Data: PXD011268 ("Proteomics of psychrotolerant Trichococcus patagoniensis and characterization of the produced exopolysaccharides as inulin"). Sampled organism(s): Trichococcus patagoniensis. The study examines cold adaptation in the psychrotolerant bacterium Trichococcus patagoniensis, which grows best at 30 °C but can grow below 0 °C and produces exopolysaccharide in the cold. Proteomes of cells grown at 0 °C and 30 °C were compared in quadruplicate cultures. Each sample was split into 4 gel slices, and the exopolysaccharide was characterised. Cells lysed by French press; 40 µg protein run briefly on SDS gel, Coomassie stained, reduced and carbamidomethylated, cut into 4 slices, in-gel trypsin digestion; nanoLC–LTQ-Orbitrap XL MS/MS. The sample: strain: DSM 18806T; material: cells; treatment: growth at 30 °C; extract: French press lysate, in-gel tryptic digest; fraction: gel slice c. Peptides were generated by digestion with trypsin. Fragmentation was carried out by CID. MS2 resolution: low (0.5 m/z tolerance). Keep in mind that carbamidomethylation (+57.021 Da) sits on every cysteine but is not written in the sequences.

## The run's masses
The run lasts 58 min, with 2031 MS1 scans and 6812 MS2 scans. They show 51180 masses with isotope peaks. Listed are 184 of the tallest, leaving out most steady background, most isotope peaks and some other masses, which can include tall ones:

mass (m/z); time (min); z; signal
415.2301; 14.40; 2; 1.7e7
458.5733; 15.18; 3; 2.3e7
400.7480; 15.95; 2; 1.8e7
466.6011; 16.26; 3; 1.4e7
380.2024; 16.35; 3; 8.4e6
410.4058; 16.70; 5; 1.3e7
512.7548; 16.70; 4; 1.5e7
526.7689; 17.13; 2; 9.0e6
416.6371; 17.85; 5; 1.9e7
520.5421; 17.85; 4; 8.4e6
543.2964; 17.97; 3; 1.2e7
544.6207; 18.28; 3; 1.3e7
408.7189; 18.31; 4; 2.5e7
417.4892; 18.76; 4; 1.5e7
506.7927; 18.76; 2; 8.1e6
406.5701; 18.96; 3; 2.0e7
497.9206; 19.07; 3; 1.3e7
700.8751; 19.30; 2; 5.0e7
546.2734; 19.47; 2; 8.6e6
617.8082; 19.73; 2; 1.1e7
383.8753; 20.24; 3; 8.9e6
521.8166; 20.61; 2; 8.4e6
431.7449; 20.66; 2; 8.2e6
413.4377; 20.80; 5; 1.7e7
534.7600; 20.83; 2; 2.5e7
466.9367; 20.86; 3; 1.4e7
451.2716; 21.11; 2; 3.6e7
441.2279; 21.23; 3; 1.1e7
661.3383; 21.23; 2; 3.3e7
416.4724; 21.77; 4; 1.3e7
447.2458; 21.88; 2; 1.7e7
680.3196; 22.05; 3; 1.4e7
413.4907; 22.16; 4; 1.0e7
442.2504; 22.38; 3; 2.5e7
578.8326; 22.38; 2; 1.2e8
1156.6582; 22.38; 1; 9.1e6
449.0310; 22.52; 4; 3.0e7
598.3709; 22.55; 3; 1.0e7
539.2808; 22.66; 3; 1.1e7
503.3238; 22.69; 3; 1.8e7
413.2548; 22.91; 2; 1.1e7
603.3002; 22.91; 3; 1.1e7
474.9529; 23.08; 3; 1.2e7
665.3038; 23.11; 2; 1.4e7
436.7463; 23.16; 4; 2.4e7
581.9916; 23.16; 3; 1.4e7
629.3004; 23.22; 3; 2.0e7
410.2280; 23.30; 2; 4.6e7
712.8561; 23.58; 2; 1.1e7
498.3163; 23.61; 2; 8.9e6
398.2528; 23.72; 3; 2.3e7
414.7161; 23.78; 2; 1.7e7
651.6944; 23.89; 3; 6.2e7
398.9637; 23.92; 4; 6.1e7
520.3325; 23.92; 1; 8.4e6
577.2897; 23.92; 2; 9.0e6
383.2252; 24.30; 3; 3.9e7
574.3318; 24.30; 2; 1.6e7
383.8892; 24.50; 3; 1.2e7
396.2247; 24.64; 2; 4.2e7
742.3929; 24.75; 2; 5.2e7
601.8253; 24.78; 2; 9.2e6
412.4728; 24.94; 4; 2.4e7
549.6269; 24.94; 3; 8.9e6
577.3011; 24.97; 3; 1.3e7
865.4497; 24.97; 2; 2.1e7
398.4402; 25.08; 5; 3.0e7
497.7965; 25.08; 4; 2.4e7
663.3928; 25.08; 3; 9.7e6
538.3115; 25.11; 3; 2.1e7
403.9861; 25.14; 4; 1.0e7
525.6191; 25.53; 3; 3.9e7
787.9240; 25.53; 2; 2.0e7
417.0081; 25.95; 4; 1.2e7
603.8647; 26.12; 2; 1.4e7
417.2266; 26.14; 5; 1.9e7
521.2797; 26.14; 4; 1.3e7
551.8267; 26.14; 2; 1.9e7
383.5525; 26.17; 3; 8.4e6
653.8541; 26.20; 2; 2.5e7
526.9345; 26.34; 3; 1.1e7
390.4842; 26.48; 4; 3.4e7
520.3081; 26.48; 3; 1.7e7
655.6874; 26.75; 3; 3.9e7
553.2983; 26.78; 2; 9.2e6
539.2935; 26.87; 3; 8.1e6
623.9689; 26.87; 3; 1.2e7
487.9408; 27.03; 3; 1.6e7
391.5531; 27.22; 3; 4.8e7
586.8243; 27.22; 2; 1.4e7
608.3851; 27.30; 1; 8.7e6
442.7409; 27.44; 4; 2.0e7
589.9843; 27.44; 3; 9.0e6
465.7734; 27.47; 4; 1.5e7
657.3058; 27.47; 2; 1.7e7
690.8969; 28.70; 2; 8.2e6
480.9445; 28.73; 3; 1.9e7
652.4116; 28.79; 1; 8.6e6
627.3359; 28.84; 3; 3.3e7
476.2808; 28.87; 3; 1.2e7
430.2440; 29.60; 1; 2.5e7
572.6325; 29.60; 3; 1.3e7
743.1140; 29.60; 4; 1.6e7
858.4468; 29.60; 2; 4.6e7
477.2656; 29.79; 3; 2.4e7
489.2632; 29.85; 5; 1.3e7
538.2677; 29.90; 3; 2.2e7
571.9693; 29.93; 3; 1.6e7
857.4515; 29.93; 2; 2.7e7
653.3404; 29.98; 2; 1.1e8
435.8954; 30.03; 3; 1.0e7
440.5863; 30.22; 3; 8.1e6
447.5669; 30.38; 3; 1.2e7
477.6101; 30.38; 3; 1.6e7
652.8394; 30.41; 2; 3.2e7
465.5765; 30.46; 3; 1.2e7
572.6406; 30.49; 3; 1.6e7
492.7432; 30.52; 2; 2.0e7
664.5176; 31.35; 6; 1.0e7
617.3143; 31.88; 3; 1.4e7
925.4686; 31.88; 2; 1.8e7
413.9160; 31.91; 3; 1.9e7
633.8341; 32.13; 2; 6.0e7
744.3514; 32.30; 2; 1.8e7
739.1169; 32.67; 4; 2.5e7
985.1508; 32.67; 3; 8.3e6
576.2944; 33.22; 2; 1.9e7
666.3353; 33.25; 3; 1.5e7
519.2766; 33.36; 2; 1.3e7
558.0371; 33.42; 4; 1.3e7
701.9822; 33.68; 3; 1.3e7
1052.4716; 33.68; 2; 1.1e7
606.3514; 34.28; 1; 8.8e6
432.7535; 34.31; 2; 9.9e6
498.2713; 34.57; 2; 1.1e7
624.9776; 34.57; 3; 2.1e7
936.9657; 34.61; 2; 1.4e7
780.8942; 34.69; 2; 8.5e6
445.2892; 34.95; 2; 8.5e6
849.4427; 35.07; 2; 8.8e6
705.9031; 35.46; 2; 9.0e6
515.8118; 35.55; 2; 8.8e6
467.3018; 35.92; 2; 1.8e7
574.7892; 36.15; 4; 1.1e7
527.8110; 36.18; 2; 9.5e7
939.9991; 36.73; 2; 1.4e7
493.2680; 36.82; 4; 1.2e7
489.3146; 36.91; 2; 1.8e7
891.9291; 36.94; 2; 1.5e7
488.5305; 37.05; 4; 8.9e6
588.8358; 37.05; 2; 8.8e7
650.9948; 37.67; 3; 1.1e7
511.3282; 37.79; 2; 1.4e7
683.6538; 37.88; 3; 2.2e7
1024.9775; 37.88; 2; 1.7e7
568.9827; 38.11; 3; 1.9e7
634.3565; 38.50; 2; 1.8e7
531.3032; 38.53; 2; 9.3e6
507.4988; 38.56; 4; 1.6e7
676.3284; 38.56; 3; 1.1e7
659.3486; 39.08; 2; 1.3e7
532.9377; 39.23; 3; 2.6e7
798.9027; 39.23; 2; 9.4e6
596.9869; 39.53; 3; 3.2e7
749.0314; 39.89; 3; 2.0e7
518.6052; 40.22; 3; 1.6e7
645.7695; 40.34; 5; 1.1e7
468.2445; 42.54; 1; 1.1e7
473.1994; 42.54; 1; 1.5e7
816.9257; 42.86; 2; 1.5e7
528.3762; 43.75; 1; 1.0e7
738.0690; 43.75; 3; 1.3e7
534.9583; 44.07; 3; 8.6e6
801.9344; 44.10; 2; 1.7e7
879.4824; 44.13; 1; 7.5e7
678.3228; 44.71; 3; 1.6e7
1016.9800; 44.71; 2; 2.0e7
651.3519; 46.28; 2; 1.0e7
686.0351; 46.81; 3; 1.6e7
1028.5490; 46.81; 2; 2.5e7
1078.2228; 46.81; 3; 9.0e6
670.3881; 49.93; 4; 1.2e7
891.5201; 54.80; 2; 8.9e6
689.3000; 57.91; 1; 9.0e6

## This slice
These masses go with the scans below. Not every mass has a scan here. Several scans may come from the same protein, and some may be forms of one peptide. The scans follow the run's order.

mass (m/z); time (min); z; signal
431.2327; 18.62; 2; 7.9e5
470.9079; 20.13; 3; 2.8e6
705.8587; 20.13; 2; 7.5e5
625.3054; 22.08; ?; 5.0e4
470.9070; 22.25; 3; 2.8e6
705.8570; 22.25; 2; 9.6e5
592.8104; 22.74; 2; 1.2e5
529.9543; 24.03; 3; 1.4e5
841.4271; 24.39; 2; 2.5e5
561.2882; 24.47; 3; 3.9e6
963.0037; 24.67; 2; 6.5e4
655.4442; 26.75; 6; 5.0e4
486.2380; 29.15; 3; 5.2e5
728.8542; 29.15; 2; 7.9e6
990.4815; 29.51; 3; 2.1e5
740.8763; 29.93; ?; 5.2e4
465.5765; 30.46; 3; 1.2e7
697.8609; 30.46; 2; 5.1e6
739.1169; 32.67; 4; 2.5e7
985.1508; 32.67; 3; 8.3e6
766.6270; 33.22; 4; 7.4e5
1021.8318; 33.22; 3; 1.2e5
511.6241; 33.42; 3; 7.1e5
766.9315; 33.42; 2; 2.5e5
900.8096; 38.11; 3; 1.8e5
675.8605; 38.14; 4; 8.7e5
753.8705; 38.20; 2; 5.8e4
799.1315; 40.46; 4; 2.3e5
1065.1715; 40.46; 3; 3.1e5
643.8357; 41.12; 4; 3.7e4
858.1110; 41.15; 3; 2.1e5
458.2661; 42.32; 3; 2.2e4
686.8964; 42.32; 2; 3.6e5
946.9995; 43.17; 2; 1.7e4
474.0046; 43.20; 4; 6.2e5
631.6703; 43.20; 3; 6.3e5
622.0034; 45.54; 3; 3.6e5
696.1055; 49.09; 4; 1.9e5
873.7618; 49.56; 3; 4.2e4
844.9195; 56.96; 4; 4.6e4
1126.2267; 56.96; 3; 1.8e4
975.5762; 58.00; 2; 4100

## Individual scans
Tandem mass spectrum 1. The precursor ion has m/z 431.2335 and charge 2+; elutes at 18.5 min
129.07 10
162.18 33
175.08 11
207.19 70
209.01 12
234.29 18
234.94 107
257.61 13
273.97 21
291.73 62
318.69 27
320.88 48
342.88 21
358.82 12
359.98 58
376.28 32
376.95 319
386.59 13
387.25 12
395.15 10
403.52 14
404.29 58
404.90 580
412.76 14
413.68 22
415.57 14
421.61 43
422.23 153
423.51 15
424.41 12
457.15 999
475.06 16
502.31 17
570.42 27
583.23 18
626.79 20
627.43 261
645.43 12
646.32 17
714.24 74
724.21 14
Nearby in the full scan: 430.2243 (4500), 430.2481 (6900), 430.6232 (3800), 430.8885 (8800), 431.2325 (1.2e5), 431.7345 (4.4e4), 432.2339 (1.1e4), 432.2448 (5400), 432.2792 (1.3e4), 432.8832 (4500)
Matched peaks:
* 457.15 = y4
* 404.90 = b4
* 627.43 = y6
* 422.23 = p-H2O^2
* 234.94 = b2
* 714.24 = y7
* 359.98 = y3
* 273.97 = b3-H2O
Proposed peptide: FSGLPANR
ID confidence: 99%
Alternatives: -

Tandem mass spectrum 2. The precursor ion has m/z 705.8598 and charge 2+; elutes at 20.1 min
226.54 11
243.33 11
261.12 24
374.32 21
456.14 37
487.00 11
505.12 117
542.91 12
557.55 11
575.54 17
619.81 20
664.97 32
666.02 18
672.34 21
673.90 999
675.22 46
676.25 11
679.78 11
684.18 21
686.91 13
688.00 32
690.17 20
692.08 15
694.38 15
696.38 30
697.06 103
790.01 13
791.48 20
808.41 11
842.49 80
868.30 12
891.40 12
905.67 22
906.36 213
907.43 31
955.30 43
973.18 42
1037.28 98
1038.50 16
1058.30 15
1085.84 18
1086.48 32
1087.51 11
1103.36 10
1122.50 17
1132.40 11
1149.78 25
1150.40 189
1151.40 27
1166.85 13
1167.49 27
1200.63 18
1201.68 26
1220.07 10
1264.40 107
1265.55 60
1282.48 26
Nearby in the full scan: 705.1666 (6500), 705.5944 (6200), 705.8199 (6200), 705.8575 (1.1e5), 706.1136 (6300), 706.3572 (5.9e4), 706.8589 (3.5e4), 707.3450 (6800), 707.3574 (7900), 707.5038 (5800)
Matched peaks:
* 906.36 = b8
* 1150.40 = b10
* 505.12 = y4
* 1264.40 = b11
* 697.06 = p-H2O^2
* 1037.28 = b9
* 1265.55 = b11 M+1
* 955.30 = y8
* 456.14 = b4
* 907.43 = b8 M+1
* 1151.40 = b10 M+1
* 1167.49 = y10
* 261.12 = y2
* 374.32 = y3
* 672.34 = b6-H2O
* 791.48 = b7
Proposed peptide: SRLVSM[Oxidation]TDMLNK
ID confidence: 99%
Alternatives: -

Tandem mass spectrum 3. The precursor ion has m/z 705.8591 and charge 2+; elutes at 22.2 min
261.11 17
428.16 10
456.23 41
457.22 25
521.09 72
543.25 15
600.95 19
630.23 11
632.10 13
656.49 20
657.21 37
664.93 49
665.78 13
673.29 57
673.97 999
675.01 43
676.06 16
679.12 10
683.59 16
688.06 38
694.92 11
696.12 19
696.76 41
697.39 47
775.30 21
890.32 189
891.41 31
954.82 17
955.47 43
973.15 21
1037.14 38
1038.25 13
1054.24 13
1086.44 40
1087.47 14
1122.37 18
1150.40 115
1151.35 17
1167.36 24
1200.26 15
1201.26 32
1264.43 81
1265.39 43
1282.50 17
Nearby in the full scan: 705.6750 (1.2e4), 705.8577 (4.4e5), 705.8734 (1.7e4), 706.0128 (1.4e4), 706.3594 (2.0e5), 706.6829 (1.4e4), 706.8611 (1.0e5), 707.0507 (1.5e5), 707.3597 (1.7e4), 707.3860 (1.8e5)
The same precursor as scan 2, but 2 min later. A modification may sit on another residue here, which would move the fragments between the two sites. Shared peaks include scan 2's b4, b10, b11 and y10.
Matched peaks:
* 673.97 = b6
* 890.32 = b8
* 1150.40 = b10
* 1264.43 = b11
* 521.09 = y4
* 1265.39 = b11 M+1
* 675.01 = b6 M+1
* 456.23 = b4
* 696.76 = p-H2O^2
* 657.21 = b6-NH3
* 891.41 = b8 M+1
* 1167.36 = y10
* 775.30 = b7
* 1151.35 = b10 M+1
Proposed peptide: SRLVSMTDM[Oxidation]LNK
ID confidence: 99%
Alternatives: -

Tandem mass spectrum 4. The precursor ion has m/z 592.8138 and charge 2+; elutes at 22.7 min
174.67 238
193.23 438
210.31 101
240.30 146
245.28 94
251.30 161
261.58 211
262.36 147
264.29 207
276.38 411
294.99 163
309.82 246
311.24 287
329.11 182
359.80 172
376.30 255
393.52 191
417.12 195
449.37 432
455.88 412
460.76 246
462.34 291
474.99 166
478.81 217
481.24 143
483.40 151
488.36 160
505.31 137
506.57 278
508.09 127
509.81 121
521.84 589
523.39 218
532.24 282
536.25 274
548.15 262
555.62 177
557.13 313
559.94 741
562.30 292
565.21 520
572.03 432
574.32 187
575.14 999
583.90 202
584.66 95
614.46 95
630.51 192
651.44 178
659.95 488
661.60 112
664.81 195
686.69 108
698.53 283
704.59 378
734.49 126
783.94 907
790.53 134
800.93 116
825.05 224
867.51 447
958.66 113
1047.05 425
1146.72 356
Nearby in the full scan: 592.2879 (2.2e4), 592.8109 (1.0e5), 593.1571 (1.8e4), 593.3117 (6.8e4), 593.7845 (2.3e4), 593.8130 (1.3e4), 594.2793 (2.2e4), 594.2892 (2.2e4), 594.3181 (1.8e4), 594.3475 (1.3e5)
Matched peaks: nothing assigned
Proposed peptide: unidentified

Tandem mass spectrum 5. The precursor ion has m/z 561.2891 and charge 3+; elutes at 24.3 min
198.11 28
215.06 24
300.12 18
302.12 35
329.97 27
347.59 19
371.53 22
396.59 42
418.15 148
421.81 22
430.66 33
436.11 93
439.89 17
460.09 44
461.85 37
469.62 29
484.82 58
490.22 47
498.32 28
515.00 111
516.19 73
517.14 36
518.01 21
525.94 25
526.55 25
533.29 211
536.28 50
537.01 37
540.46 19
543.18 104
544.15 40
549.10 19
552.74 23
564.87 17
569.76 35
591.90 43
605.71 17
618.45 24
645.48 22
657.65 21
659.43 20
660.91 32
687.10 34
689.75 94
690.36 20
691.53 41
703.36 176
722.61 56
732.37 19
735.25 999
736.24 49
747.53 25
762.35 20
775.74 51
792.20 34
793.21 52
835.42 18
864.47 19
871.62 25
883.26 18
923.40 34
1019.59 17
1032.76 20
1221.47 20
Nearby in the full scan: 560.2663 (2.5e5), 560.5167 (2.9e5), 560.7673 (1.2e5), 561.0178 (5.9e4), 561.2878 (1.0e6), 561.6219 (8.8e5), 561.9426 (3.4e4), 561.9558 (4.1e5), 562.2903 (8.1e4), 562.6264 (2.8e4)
Matched peaks:
* 735.25 = y13^2
* 923.40 = b8
* 618.45 = y11^2
* 645.48 = y6
* 1019.59 = y9
Proposed peptide: LVSM[Oxidation]TDM[Oxidation]LNKALEGK
ID confidence: 98%
Alternatives: -

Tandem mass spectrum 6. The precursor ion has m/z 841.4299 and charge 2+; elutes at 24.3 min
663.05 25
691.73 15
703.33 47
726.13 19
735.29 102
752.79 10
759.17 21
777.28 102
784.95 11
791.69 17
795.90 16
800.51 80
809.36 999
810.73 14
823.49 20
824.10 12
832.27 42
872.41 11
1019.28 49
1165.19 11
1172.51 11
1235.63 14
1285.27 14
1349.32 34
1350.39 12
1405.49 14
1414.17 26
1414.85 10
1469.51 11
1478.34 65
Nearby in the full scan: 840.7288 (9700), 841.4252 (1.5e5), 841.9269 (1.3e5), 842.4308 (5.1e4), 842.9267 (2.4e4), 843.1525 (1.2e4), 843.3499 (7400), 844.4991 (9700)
Matched peaks:
* 735.29 = y13^2
* 1478.34 = b13
* 832.27 = p-H2O^2
* 1349.32 = b12
* 663.05 = b6
* 759.17 = y7
* 1350.39 = b12 M+1
Proposed peptide: LVSM[Oxidation]TDM[Oxidation]LNKALEGK
ID confidence: 99%
Alternatives: -

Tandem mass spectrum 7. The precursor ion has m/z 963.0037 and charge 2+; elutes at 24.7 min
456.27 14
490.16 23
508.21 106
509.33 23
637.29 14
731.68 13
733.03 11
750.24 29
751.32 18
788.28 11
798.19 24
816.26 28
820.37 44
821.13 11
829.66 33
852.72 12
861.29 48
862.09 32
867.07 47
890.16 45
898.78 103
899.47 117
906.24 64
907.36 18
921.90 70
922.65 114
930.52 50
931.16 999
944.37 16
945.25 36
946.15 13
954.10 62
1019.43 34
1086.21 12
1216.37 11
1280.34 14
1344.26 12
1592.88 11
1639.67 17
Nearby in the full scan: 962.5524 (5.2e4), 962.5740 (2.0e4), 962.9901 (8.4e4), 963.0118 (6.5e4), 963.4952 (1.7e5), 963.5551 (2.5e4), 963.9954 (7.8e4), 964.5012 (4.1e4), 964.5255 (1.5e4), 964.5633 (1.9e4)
Matched peaks:
* 906.24 = b8
* 954.10 = p-H2O^2
* 890.16 = b16^2
* 1019.43 = y9
* 907.36 = b8 M+1
* 1592.88 = b14
Proposed peptide: SRLVSM[Oxidation]TDM[Oxidation]LNKALEGK
ID confidence: 90%
Alternatives: -

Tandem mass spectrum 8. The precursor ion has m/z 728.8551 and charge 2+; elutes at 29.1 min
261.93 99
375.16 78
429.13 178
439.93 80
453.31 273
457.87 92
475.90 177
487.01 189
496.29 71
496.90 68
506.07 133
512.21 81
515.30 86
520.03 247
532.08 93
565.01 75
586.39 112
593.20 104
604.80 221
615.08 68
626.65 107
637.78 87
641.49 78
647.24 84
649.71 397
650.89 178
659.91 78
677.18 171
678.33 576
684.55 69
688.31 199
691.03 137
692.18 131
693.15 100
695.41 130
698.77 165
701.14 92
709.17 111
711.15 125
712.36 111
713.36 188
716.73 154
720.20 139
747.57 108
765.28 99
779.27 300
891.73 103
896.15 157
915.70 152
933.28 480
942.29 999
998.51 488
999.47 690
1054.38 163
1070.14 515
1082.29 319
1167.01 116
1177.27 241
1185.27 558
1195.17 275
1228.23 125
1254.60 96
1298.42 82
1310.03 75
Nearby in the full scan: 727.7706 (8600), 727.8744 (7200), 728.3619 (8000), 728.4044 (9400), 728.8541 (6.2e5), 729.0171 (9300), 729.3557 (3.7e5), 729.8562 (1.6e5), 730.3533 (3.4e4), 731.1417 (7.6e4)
Matched peaks:
* 942.29 = y8
* 999.47 = y9
* 678.33 = b7
* 1185.27 = y11
* 1070.14 = y10
* 933.28 = b10-H2O
* 649.71 = y12^2
* 1082.29 = b11
* 779.27 = y7
* 1177.27 = b12-H2O
* 487.01 = a6
* 506.07 = y4
* 593.20 = y11^2
* 765.28 = b8
* 261.93 = y2
* 457.87 = b5
* 515.30 = b6
* 1298.42 = y12
* 439.93 = b5-H2O
* 659.91 = b7-H2O
* 375.16 = y3
* 496.90 = b6-H2O
Proposed peptide: SAIDAGYSSVMIDK
ID confidence: 99%
Alternatives: -

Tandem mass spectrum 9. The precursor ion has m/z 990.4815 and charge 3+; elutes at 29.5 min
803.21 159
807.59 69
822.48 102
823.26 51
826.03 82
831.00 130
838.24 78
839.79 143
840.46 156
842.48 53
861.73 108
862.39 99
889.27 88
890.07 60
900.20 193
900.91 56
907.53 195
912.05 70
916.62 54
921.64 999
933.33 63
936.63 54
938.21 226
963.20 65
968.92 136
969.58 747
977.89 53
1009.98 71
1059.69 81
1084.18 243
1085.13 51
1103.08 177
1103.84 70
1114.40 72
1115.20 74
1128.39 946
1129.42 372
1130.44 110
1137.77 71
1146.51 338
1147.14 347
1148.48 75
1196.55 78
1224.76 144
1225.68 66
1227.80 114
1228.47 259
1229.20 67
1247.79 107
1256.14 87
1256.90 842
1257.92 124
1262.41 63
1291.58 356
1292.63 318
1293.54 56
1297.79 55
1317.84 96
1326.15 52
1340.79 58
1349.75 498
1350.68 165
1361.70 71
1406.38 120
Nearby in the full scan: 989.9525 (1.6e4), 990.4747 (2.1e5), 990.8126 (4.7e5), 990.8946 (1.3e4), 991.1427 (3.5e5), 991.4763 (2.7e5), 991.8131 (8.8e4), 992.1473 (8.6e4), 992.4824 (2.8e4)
Matched peaks:
* 921.64 = b17^2
* 1128.39 = y10
* 1256.90 = y22^2
* 969.58 = b18^2
* 1349.75 = y24^2
* 1129.42 = y10 M+1
* 1291.58 = y11
* 1146.51 = y20^2
* 1292.63 = y11 M+1
* 1228.47 = y21^2
* 1084.18 = b20^2
* 900.20 = y24^3 or y8-H2O
* 1103.08 = y19^2
* 803.21 = y7
* 839.79 = b16^2
* 1406.38 = y25^2
* 861.73 = y23^3
* 822.48 = y14^2
* 1059.69 = y18^2
* 1148.48 = b21^2
* 1361.70 = b25^2
* 1009.98 = y17^2
* 933.33 = b10-H2O
Proposed peptide: SAIDAGYSSVM[Oxidation]IDKSHYPIDENIAQTK
ID confidence: 99%
Alternatives: -

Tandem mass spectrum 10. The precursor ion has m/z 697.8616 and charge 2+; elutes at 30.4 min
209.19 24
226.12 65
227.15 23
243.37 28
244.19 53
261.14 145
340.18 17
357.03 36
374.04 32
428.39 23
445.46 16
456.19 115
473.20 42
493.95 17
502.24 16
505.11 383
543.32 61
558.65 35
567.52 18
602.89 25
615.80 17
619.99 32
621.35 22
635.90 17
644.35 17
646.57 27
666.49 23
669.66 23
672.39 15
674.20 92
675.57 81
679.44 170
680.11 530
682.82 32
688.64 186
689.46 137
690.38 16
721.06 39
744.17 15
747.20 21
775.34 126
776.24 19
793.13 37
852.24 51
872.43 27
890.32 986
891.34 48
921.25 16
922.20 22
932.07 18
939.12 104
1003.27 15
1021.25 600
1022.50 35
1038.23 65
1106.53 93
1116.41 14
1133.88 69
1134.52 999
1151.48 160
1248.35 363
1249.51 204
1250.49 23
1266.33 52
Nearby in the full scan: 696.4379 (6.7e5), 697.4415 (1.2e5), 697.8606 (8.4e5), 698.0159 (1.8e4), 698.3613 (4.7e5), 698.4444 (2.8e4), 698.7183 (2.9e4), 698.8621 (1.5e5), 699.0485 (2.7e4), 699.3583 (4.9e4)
Relative to scan 3, this peptide measures about 16.00 Da lighter. The peaks in common include that scan's b4, b6, b7 and b8. Moved by the same mass: that scan's b10 to 1134.52, b11 to 1248.35, y4 to 505.11, y10 to 1151.48.
Matched peaks:
* 1134.52 = b10
* 890.32 = b8
* 1021.25 = b9
* 505.11 = y4
* 1248.35 = b11
* 1249.51 = b11 M+1
* 688.64 = p-H2O^2
* 1151.48 = y10
* 261.14 = y2
* 775.34 = b7
* 456.19 = b4
* 939.12 = y8
* 1106.53 = a10
* 674.20 = b6
* 1038.23 = y9
* 226.12 = b2-H2O
* 543.32 = b5
* 852.24 = y7
* 891.34 = b8 M+1
* 721.06 = y6
* 374.04 = y3
* 872.43 = b8-H2O
* 922.20 = y8-NH3
* 776.24 = b7 M+1
Proposed peptide: SRLVSMTDMLNK
ID confidence: 99%
Alternatives: -

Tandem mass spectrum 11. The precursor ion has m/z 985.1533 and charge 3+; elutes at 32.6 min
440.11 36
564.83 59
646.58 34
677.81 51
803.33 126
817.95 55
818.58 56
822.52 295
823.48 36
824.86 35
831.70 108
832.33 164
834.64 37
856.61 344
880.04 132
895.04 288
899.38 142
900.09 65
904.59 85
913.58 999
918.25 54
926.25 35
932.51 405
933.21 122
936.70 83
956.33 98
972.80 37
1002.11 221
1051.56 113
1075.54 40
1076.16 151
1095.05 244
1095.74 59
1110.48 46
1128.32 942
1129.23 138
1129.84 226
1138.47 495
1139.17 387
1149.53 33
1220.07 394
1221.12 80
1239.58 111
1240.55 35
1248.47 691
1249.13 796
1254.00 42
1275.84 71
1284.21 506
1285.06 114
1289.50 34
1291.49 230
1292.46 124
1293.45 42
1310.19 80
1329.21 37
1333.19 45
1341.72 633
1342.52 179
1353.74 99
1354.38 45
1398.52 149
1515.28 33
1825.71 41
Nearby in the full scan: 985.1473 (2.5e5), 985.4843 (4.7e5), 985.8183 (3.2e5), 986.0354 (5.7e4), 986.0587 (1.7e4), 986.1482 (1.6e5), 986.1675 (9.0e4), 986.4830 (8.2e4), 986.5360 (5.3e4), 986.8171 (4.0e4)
Against scan 9, the neutral mass is about 15.98 Da lighter. Shared peaks include that scan's y7, y10, y11 and y14^2. Shifted by that mass, divided by the ion's charge: that scan's b17^2 to 913.58, b20^2 to 1076.16, b25^2 to 1353.74, y17^2 to 1002.11, y18^2 to 1051.56.
Matched peaks:
* 913.58 = b17^2
* 1128.32 = y10
* 1248.47 = y22^2
* 1341.72 = y24^2
* 1284.21 = y23^2
* 1138.47 = y20^2
* 932.51 = y25^3
* 1220.07 = y21^2
* 856.61 = y23^3
* 822.52 = y14^2
* 895.04 = y24^3
* 1095.05 = y19^2
* 1291.49 = y11
* 1129.84 = y20-H2O^2 or y20-NH3^2
* 1002.11 = y17^2
* 832.33 = b16^2
* 1076.16 = b20^2
* 1398.52 = y25^2
* 1129.23 = y10 M+1
* 880.04 = y15^2
* 803.33 = y7
* 1292.46 = y11 M+1
* 933.21 = b10-H2O
* 1051.56 = y18^2
* 1239.58 = y22-H2O^2
* 1353.74 = b25^2
* 956.33 = y26^3
* 904.59 = b17-H2O^2
* 936.70 = y16^2 or b26^3
* 564.83 = y10^2
* 918.25 = y8
* 1110.48 = y10-H2O
* 1254.00 = b23^2
* 1825.71 = b17
* 440.11 = b5-H2O
* 1289.50 = b24^2
Proposed peptide: SAIDAGYSSVMIDKSHYPIDENIAQTK
ID confidence: 99%
Alternatives: -

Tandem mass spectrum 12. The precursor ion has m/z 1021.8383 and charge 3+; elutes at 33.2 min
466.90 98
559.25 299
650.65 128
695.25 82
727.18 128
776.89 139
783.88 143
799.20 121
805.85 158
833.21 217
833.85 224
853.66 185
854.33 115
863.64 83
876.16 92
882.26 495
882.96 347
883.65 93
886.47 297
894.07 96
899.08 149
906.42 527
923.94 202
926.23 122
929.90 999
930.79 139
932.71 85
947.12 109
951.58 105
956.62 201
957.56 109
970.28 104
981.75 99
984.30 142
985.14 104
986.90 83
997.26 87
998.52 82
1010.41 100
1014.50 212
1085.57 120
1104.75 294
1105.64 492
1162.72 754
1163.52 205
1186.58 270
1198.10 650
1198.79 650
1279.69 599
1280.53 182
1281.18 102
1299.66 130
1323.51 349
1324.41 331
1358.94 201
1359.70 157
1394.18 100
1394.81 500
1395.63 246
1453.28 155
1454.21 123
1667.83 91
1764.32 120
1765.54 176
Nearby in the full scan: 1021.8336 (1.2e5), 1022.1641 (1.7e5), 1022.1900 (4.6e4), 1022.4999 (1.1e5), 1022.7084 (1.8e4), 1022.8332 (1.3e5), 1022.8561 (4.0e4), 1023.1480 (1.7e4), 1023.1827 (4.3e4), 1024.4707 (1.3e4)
Matched peaks:
* 929.90 = y27^3
* 1162.72 = y22^2
* 1198.10 = y23^2
* 1279.69 = y24^2
* 906.42 = y26^3
* 1394.81 = b27^2
* 1323.51 = y25^2
* 882.96 = b16^2
* 559.25 = y5
* 886.47 = y8
* 1186.58 = y12
* 833.85 = b15^2
* 1014.50 = y10
* 1358.94 = y26^2
* 956.62 = y19^2
* 853.66 = y24^3
* 805.85 = y16^2
* 899.08 = y18^2
* 783.88 = b14^2
* 984.30 = y28^3
* 1299.66 = y13
* 727.18 = b13^2
* 799.20 = y23^3
* 1085.57 = y11
* 1394.18 = y27^2
* 863.64 = y17^2
Proposed peptide: IYAASYADCHDADIVVLTAGAAQKPGETR
ID confidence: 99%
Alternatives: -

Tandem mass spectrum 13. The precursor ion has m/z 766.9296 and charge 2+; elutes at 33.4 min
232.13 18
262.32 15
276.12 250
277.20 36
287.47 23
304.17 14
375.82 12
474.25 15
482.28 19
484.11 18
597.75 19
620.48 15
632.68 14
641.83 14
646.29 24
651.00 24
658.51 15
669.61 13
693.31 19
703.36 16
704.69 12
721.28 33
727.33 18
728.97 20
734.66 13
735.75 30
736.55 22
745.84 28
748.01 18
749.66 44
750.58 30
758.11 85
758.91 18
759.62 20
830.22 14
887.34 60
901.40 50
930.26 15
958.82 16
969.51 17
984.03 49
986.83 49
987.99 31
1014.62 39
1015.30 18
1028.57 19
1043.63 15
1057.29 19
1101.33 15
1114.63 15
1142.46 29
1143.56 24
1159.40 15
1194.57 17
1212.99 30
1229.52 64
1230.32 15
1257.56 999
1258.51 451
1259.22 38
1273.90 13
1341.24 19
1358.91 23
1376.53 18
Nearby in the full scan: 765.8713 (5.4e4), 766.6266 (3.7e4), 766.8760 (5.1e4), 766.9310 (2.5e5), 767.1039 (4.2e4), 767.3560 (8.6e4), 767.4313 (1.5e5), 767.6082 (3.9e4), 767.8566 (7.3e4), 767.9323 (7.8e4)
Matched peaks:
* 1257.56 = b12
* 1258.51 = b12 M+1
* 276.12 = y2 or a2
* 758.11 = p-H2O^2
* 887.34 = b8
* 901.40 = y9
* 1014.62 = y10
* 1142.46 = b11
* 646.29 = y6
* 1143.56 = b11 M+1
Proposed peptide: FRQSIAALVGVDTR
ID confidence: 99%
Alternatives: -

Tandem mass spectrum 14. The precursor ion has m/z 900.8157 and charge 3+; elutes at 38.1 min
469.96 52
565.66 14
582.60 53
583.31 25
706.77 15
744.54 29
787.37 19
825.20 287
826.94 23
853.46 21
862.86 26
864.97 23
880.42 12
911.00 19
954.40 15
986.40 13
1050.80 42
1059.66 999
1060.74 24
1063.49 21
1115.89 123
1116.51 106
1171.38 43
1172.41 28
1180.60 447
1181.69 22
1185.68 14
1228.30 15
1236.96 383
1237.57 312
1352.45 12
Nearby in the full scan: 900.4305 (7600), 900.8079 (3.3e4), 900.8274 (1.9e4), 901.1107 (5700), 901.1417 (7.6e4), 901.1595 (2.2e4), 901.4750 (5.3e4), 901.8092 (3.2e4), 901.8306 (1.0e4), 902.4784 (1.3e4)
Matched peaks:
* 1059.66 = y19^2
* 1180.60 = y21^2
* 1236.96 = y22^2
* 825.20 = y22^3
* 1115.89 = y20^2
* 862.86 = y23^3
* 583.31 = b5
* 853.46 = y15^2
Proposed peptide: NIIEIPLSDAEQEKMDLSANTLKK
ID confidence: 90%
Alternatives: -

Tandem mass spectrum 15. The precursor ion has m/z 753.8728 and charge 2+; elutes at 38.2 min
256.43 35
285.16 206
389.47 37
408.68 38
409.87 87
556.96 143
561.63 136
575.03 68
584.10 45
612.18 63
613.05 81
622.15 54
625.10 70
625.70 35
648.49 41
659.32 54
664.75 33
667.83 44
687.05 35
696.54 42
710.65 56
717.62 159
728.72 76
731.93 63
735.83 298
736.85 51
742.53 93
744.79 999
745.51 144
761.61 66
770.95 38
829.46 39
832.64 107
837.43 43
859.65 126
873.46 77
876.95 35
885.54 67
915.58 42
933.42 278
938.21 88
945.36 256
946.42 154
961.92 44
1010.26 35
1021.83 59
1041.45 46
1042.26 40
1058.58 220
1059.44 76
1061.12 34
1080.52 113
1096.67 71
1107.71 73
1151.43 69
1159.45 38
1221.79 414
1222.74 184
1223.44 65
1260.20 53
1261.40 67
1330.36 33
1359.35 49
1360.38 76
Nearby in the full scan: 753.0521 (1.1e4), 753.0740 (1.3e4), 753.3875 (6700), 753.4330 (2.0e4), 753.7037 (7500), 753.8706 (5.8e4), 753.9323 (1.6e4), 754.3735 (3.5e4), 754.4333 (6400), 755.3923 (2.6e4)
Matched peaks:
* 744.79 = p-H2O^2
* 933.42 = y8
* 1080.52 = y9
* 1151.43 = y10
Proposed peptide: QQVAFGDWEGTLR
ID confidence: 99%
Alternatives: -

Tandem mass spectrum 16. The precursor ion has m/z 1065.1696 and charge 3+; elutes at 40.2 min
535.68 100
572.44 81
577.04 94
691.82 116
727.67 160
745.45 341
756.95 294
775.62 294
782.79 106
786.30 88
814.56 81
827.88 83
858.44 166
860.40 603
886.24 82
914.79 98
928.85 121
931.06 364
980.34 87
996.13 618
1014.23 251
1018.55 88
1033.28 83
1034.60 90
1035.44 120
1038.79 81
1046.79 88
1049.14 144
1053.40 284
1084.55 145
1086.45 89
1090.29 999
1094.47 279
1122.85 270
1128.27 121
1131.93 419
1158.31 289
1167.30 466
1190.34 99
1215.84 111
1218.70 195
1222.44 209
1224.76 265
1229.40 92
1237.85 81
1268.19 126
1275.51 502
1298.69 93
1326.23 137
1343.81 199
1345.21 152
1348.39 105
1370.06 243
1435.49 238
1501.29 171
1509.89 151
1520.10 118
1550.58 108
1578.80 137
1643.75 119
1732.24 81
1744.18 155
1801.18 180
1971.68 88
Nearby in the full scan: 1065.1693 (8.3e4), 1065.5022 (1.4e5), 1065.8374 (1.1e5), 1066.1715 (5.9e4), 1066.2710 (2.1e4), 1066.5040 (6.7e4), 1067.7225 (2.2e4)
Matched peaks:
* 1090.29 = y21^2
* 860.40 = y7
* 1275.51 = y25^2
* 1167.30 = b25^2
* 1131.93 = b24^2
* 931.06 = y8
* 745.45 = y6
* 1094.47 = y9
* 1014.23 = b11
* 1222.44 = y10
* 1501.29 = b31-H2O^2
* 1128.27 = b13
* 1643.75 = b18
* 1550.58 = y14
* 1190.34 = y23^2
* 577.04 = y4
* 1229.40 = b14
* 1971.68 = b22
* 786.30 = a9
* 1033.28 = y19^2
Proposed peptide: GASVEAEIGTVGGTEDGITGGIQYADPAECLR
ID confidence: 90%
Alternatives: -

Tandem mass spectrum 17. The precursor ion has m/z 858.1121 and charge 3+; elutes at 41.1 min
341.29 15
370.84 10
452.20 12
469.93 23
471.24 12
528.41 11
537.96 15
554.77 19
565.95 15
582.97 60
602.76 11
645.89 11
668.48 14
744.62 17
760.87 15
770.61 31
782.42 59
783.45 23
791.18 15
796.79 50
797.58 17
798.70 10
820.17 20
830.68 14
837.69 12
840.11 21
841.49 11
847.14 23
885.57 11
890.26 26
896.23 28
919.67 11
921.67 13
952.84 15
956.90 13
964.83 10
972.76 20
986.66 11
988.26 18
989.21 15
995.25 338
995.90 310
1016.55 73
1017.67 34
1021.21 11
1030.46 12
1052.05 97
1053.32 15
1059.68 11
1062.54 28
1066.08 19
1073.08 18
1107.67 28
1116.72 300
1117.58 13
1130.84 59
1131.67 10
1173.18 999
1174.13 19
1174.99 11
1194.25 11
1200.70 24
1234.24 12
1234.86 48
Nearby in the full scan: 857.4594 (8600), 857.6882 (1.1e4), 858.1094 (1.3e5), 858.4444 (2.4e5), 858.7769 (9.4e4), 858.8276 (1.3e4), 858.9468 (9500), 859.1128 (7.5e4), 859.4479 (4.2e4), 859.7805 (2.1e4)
Against scan 14, the neutral mass is about 128.11 Da lighter. Shared peaks include scan 14's b5. Shifted by that mass, divided by the ion's charge: that scan's y19^2 to 995.90 (y18^2 here), y20^2 to 1052.05 (y19^2 here), y21^2 to 1116.72 (y20^2 here), y22^2 to 1173.18 (y21^2 here), y23^3 to 820.17 (y22^3 here).
Matched peaks:
* 1173.18 = y21^2
* 995.90 = y18^2
* 1116.72 = y20^2
* 1052.05 = y19^2
* 582.97 = b5
* 890.26 = y16^2
* 469.93 = b4
* 820.17 = y22^3
Proposed peptide: NIIEIPLSDAEQEKMDLSANTLK
ID confidence: 90%
Alternatives: -

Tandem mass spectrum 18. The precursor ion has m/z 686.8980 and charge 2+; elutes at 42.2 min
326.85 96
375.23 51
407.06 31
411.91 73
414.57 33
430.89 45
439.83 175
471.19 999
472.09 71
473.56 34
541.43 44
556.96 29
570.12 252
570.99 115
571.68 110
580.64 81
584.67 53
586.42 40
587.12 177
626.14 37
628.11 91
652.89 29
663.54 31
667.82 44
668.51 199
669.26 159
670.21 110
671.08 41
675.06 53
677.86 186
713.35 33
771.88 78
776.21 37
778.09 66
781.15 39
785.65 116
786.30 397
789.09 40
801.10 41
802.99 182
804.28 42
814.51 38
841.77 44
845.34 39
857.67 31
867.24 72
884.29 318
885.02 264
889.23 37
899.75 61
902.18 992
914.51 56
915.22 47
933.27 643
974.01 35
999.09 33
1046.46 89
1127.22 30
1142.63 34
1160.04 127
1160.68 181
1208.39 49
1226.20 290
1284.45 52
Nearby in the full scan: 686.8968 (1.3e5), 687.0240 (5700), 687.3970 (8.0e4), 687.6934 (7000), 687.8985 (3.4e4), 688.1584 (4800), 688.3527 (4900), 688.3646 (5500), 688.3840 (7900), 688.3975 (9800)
Matched peaks:
* 471.19 = y4
* 902.18 = b8
* 933.27 = y8
* 786.30 = y7
* 884.29 = b8-H2O
* 570.12 = y5 or b5-NH3
* 677.86 = p-H2O^2
* 802.99 = b7
* 1160.68 = y10
* 587.12 = b5
* 439.83 = b4
* 571.68 = y10-H2O^2
* 326.85 = b3
* 628.11 = y11-H2O^2
* 1046.46 = y9
* 580.64 = y10^2
* 472.09 = y4 M+1
* 1208.39 = b11-H2O
* 915.22 = y8-H2O
* 1127.22 = b10
Proposed peptide: VINLFTDVPQVK
ID confidence: 99%
Alternatives: -

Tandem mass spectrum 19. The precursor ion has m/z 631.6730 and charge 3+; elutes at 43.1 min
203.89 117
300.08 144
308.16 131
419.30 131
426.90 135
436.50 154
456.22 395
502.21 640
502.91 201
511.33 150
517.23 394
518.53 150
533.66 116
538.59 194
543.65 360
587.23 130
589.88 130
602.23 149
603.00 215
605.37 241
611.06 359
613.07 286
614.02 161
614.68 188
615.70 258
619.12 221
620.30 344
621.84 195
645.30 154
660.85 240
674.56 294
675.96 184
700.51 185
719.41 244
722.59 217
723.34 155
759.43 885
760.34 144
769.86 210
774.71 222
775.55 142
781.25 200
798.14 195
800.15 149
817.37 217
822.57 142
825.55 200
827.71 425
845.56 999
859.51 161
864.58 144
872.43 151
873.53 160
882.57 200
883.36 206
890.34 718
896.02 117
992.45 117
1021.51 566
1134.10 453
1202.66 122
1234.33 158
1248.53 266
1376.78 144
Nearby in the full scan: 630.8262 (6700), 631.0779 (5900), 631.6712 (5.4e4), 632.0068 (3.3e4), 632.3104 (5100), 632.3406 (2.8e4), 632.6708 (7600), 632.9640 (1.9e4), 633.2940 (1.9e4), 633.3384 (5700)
Compared with scan 10, the neutral mass is about 498.29 Da heavier. The peaks in common include scan 10's b4, b8, b9 and b11. Shifted by that mass: scan 10's y2 to 759.43 (y7 here), y3 to 872.43 (y8 here).
Matched peaks:
* 845.56 = b15^2
* 759.43 = y7
* 890.34 = b8
* 502.21 = y9^2
* 1021.51 = b9
* 456.22 = b4
* 517.23 = y5
* 1248.53 = b11
* 615.70 = b11-H2O^2
* 719.41 = y13^2
* 781.25 = b14^2
* 825.55 = y15^2
* 675.96 = y12^2
* 645.30 = y6
* 872.43 = y8
* 511.33 = b9^2
* 1376.78 = b12
* 760.34 = y7 M+1
* 203.89 = y2
Proposed peptide: SRLVSMTDMLNKALEGK
ID confidence: 99%
Alternatives: -

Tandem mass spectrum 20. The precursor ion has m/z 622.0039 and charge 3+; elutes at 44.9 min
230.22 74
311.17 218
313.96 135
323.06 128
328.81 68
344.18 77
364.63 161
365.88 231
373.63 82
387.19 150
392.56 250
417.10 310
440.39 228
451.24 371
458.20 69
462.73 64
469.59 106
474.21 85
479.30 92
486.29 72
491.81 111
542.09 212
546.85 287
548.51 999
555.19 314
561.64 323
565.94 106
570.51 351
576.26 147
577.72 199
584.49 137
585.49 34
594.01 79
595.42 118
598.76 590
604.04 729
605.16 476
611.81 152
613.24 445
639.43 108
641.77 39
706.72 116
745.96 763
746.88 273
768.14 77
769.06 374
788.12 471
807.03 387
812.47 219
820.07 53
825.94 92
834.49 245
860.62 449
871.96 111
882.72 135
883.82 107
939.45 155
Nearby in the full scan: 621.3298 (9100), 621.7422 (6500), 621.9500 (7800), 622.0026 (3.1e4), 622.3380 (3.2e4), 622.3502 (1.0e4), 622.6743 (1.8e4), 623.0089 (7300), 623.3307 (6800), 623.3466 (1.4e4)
Matched peaks: nothing assigned
Proposed peptide: no peptide assigned

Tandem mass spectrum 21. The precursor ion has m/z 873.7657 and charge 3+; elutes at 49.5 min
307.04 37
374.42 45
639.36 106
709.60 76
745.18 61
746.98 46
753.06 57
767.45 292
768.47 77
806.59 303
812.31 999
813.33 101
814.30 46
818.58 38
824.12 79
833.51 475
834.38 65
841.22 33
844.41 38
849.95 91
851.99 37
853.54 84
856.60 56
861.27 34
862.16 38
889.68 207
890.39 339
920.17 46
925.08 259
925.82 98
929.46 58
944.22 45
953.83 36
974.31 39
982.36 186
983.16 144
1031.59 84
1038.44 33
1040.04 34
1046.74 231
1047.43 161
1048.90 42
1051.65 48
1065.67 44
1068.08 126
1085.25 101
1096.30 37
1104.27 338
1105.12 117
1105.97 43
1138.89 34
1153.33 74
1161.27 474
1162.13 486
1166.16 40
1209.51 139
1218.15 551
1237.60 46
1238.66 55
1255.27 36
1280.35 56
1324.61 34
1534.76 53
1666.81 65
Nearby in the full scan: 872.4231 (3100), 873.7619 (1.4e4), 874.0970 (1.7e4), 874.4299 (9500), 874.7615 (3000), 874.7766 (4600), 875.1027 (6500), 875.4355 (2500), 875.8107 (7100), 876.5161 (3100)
Matched peaks:
* 812.31 = y21^3
* 1218.15 = y21^2
* 833.51 = y14^2
* 1161.27 = y20^2
* 890.39 = y15^2
* 1104.27 = y19^2
* 806.59 = y21-H2O^3
* 1046.74 = y18^2
* 982.36 = y17^2
* 1209.51 = y21-H2O^2 or y21-NH3^2
* 639.36 = b6-NH3 or b12-H2O^2
* 1085.25 = b10
* 925.82 = y16^2
* 1534.76 = y13
* 1237.60 = y10
* 374.42 = y6^2
* 1324.61 = y11
* 841.22 = b8
Proposed peptide: AILNDENAIMPLSVYLDGEYNHK
ID confidence: 99%
Alternatives: -

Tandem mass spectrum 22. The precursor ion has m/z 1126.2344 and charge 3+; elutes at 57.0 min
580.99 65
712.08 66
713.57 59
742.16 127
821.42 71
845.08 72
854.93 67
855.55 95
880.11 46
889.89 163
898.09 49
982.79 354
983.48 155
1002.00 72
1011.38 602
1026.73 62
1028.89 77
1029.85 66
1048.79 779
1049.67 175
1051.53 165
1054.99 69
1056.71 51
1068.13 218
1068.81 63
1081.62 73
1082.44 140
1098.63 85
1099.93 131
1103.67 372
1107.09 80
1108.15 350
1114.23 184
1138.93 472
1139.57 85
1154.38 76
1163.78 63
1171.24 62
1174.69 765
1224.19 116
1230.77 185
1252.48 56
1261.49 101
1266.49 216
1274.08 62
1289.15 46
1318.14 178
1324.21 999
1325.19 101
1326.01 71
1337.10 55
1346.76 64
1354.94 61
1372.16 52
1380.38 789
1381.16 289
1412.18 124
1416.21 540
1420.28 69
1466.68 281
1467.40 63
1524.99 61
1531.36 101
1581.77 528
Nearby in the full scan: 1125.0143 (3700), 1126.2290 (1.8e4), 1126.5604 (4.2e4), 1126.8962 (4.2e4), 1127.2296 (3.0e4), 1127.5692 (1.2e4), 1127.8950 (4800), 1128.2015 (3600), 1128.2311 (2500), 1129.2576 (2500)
Matched peaks:
* 1324.21 = y26^2
* 1380.38 = y27^2
* 1174.69 = y23^2
* 1011.38 = y19^2
* 1416.21 = y28^2
* 1581.77 = y31^2
* 1138.93 = y22^2
* 1103.67 = y21^2
* 982.79 = y18^2
* 1466.68 = y29^2
* 1068.13 = y20^2
* 1266.49 = y25^2
* 1230.77 = y24^2
* 1318.14 = b27^2
* 1051.53 = y9
* 889.89 = y16^2
* 1082.44 = b11-H2O
* 742.16 = y6
* 1261.49 = b26^2
* 1531.36 = y30^2
* 1420.28 = b29^2
* 1346.76 = b28^2
* 1163.78 = b24^2
* 1252.48 = b26-H2O^2
Proposed peptide: LTTETAIDALAAALGSVHGPYSGEPVLGFDEM[Oxidation]K
ID confidence: 99%
Alternatives: -

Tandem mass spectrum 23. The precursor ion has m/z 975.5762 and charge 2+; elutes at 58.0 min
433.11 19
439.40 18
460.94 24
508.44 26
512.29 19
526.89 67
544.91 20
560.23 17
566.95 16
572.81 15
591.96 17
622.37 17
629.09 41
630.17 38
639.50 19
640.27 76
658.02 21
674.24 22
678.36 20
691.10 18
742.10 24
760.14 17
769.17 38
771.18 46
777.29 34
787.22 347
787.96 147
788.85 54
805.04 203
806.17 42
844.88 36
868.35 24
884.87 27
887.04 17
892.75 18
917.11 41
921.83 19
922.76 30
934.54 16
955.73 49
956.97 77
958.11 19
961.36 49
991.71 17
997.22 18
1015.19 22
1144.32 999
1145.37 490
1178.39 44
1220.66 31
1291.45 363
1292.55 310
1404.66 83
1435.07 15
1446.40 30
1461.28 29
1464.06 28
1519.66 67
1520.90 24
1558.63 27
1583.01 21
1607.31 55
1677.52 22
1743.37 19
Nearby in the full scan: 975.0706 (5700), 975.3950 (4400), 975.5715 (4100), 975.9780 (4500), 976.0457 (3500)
Matched peaks:
* 1144.32 = y10
* 1145.37 = y10 M+1
* 1291.45 = y11
* 787.22 = b8-H2O
* 1292.55 = y11 M+1
* 805.04 = b8
* 787.96 = b8-NH3
* 1404.66 = y12
* 526.89 = b6-H2O
* 1519.66 = y13
* 788.85 = b8-NH3 M+1
* 771.18 = y7
* 1178.39 = b11
* 806.17 = b8 M+1
* 777.29 = a8
* 1558.63 = b15-H2O
* 1015.19 = b10
* 1677.52 = y15
* 658.02 = b7
* 544.91 = b6
Proposed peptide: TIGASDLFPIYATLILLK at M+1
ID confidence: 99%
Alternatives: -

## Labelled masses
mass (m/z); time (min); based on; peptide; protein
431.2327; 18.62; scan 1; FSGLPANR; ldh
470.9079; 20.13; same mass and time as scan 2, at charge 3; SRLVSM[Oxidation]TDMLNK; Fructose-bisphosphate aldolase (A0A2T5IF45)
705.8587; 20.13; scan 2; SRLVSM[Oxidation]TDMLNK; Fructose-bisphosphate aldolase (A0A2T5IF45)
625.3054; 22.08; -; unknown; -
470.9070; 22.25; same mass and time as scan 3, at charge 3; SRLVSMTDM[Oxidation]LNK; Fructose-bisphosphate aldolase (A0A2T5IF45)
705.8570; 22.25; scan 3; SRLVSMTDM[Oxidation]LNK; Fructose-bisphosphate aldolase (A0A2T5IF45)
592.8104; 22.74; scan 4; unknown; -
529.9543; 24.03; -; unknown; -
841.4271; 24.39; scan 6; LVSM[Oxidation]TDM[Oxidation]LNKALEGK; Fructose-bisphosphate aldolase (A0A2T5IF45)
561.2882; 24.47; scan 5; LVSM[Oxidation]TDM[Oxidation]LNKALEGK; Fructose-bisphosphate aldolase (A0A2T5IF45)
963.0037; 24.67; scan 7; SRLVSM[Oxidation]TDM[Oxidation]LNKALEGK; Fructose-bisphosphate aldolase (A0A2T5IF45)
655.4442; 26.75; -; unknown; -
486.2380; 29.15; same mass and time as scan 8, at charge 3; SAIDAGYSSVMIDK; Fructose-bisphosphate aldolase (A0A2T5IF45)
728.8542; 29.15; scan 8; SAIDAGYSSVMIDK; Fructose-bisphosphate aldolase (A0A2T5IF45)
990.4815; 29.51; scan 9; SAIDAGYSSVM[Oxidation]IDKSHYPIDENIAQTK; Fructose-bisphosphate aldolase (A0A2T5IF45)
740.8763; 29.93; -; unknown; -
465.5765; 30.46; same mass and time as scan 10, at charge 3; SRLVSMTDMLNK; Fructose-bisphosphate aldolase (A0A2T5IF45)
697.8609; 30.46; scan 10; SRLVSMTDMLNK; Fructose-bisphosphate aldolase (A0A2T5IF45)
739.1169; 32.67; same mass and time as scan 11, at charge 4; SAIDAGYSSVMIDKSHYPIDENIAQTK; Fructose-bisphosphate aldolase (A0A2T5IF45)
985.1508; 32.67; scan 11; SAIDAGYSSVMIDKSHYPIDENIAQTK; Fructose-bisphosphate aldolase (A0A2T5IF45)
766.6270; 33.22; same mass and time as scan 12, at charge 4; IYAASYADCHDADIVVLTAGAAQKPGETR; ldh
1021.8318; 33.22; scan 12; IYAASYADCHDADIVVLTAGAAQKPGETR; ldh
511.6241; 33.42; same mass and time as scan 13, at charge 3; FRQSIAALVGVDTR; ldh
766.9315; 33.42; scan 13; FRQSIAALVGVDTR; ldh
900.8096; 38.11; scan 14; NIIEIPLSDAEQEKMDLSANTLKK; ldh
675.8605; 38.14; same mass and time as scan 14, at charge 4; NIIEIPLSDAEQEKMDLSANTLKK; ldh
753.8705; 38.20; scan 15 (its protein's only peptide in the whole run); QQVAFGDWEGTLR; Virulence factor (A0A2T5ID88) (rests on one peptide)
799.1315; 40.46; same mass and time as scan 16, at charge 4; GASVEAEIGTVGGTEDGITGGIQYADPAECLR; Fructose-bisphosphate aldolase (A0A2T5IF45)
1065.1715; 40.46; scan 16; GASVEAEIGTVGGTEDGITGGIQYADPAECLR; Fructose-bisphosphate aldolase (A0A2T5IF45)
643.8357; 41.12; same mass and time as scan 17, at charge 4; NIIEIPLSDAEQEKMDLSANTLK; ldh
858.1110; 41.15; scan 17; NIIEIPLSDAEQEKMDLSANTLK; ldh
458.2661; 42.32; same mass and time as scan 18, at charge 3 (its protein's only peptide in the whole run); VINLFTDVPQVK; ABC-2 type transport system permease protein (A0A2T5IQU4) (rests on one peptide)
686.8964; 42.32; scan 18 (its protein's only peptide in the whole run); VINLFTDVPQVK; ABC-2 type transport system permease protein (A0A2T5IQU4) (rests on one peptide)
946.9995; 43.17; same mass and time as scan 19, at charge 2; SRLVSMTDMLNKALEGK; Fructose-bisphosphate aldolase (A0A2T5IF45)
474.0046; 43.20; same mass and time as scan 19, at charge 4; SRLVSMTDMLNKALEGK; Fructose-bisphosphate aldolase (A0A2T5IF45)
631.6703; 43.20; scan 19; SRLVSMTDMLNKALEGK; Fructose-bisphosphate aldolase (A0A2T5IF45)
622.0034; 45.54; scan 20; unknown; -
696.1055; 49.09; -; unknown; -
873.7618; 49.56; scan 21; AILNDENAIMPLSVYLDGEYNHK; ldh
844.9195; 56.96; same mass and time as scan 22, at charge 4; LTTETAIDALAAALGSVHGPYSGEPVLGFDEM[Oxidation]K; Fructose-bisphosphate aldolase (A0A2T5IF45)
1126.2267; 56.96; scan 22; LTTETAIDALAAALGSVHGPYSGEPVLGFDEM[Oxidation]K; Fructose-bisphosphate aldolase (A0A2T5IF45)
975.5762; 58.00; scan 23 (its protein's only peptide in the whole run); TIGASDLFPIYATLILLK at M+1; ABC-2 type transport system permease protein (A0A2T5IQU4) (rests on one peptide)

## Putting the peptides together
- Scans 1, 12, 13, 14, 17 and 21: 6 peptides of L-lactate dehydrogenase (ldh, A0A2T5IPC0). These scans cover residues 66-94, 138-145, 158-171, 249-271 and 288-311 of its 325 residues.
- Scans 2, 3, 5, 6, 7, 8, 9, 10, 11, 16, 19 and 22: 7 peptides of Fructose-bisphosphate aldolase (C8U37_11733, A0A2T5IF45). These scans cover residues 2-18, 96-122 and 132-196 of its 285 residues.
- Scans 18 and 23: 2 peptides of ABC-2 type transport system permease protein (C8U37_10141, A0A2T5IQU4). These scans cover residues 130-147 and 237-248 of its 410 residues.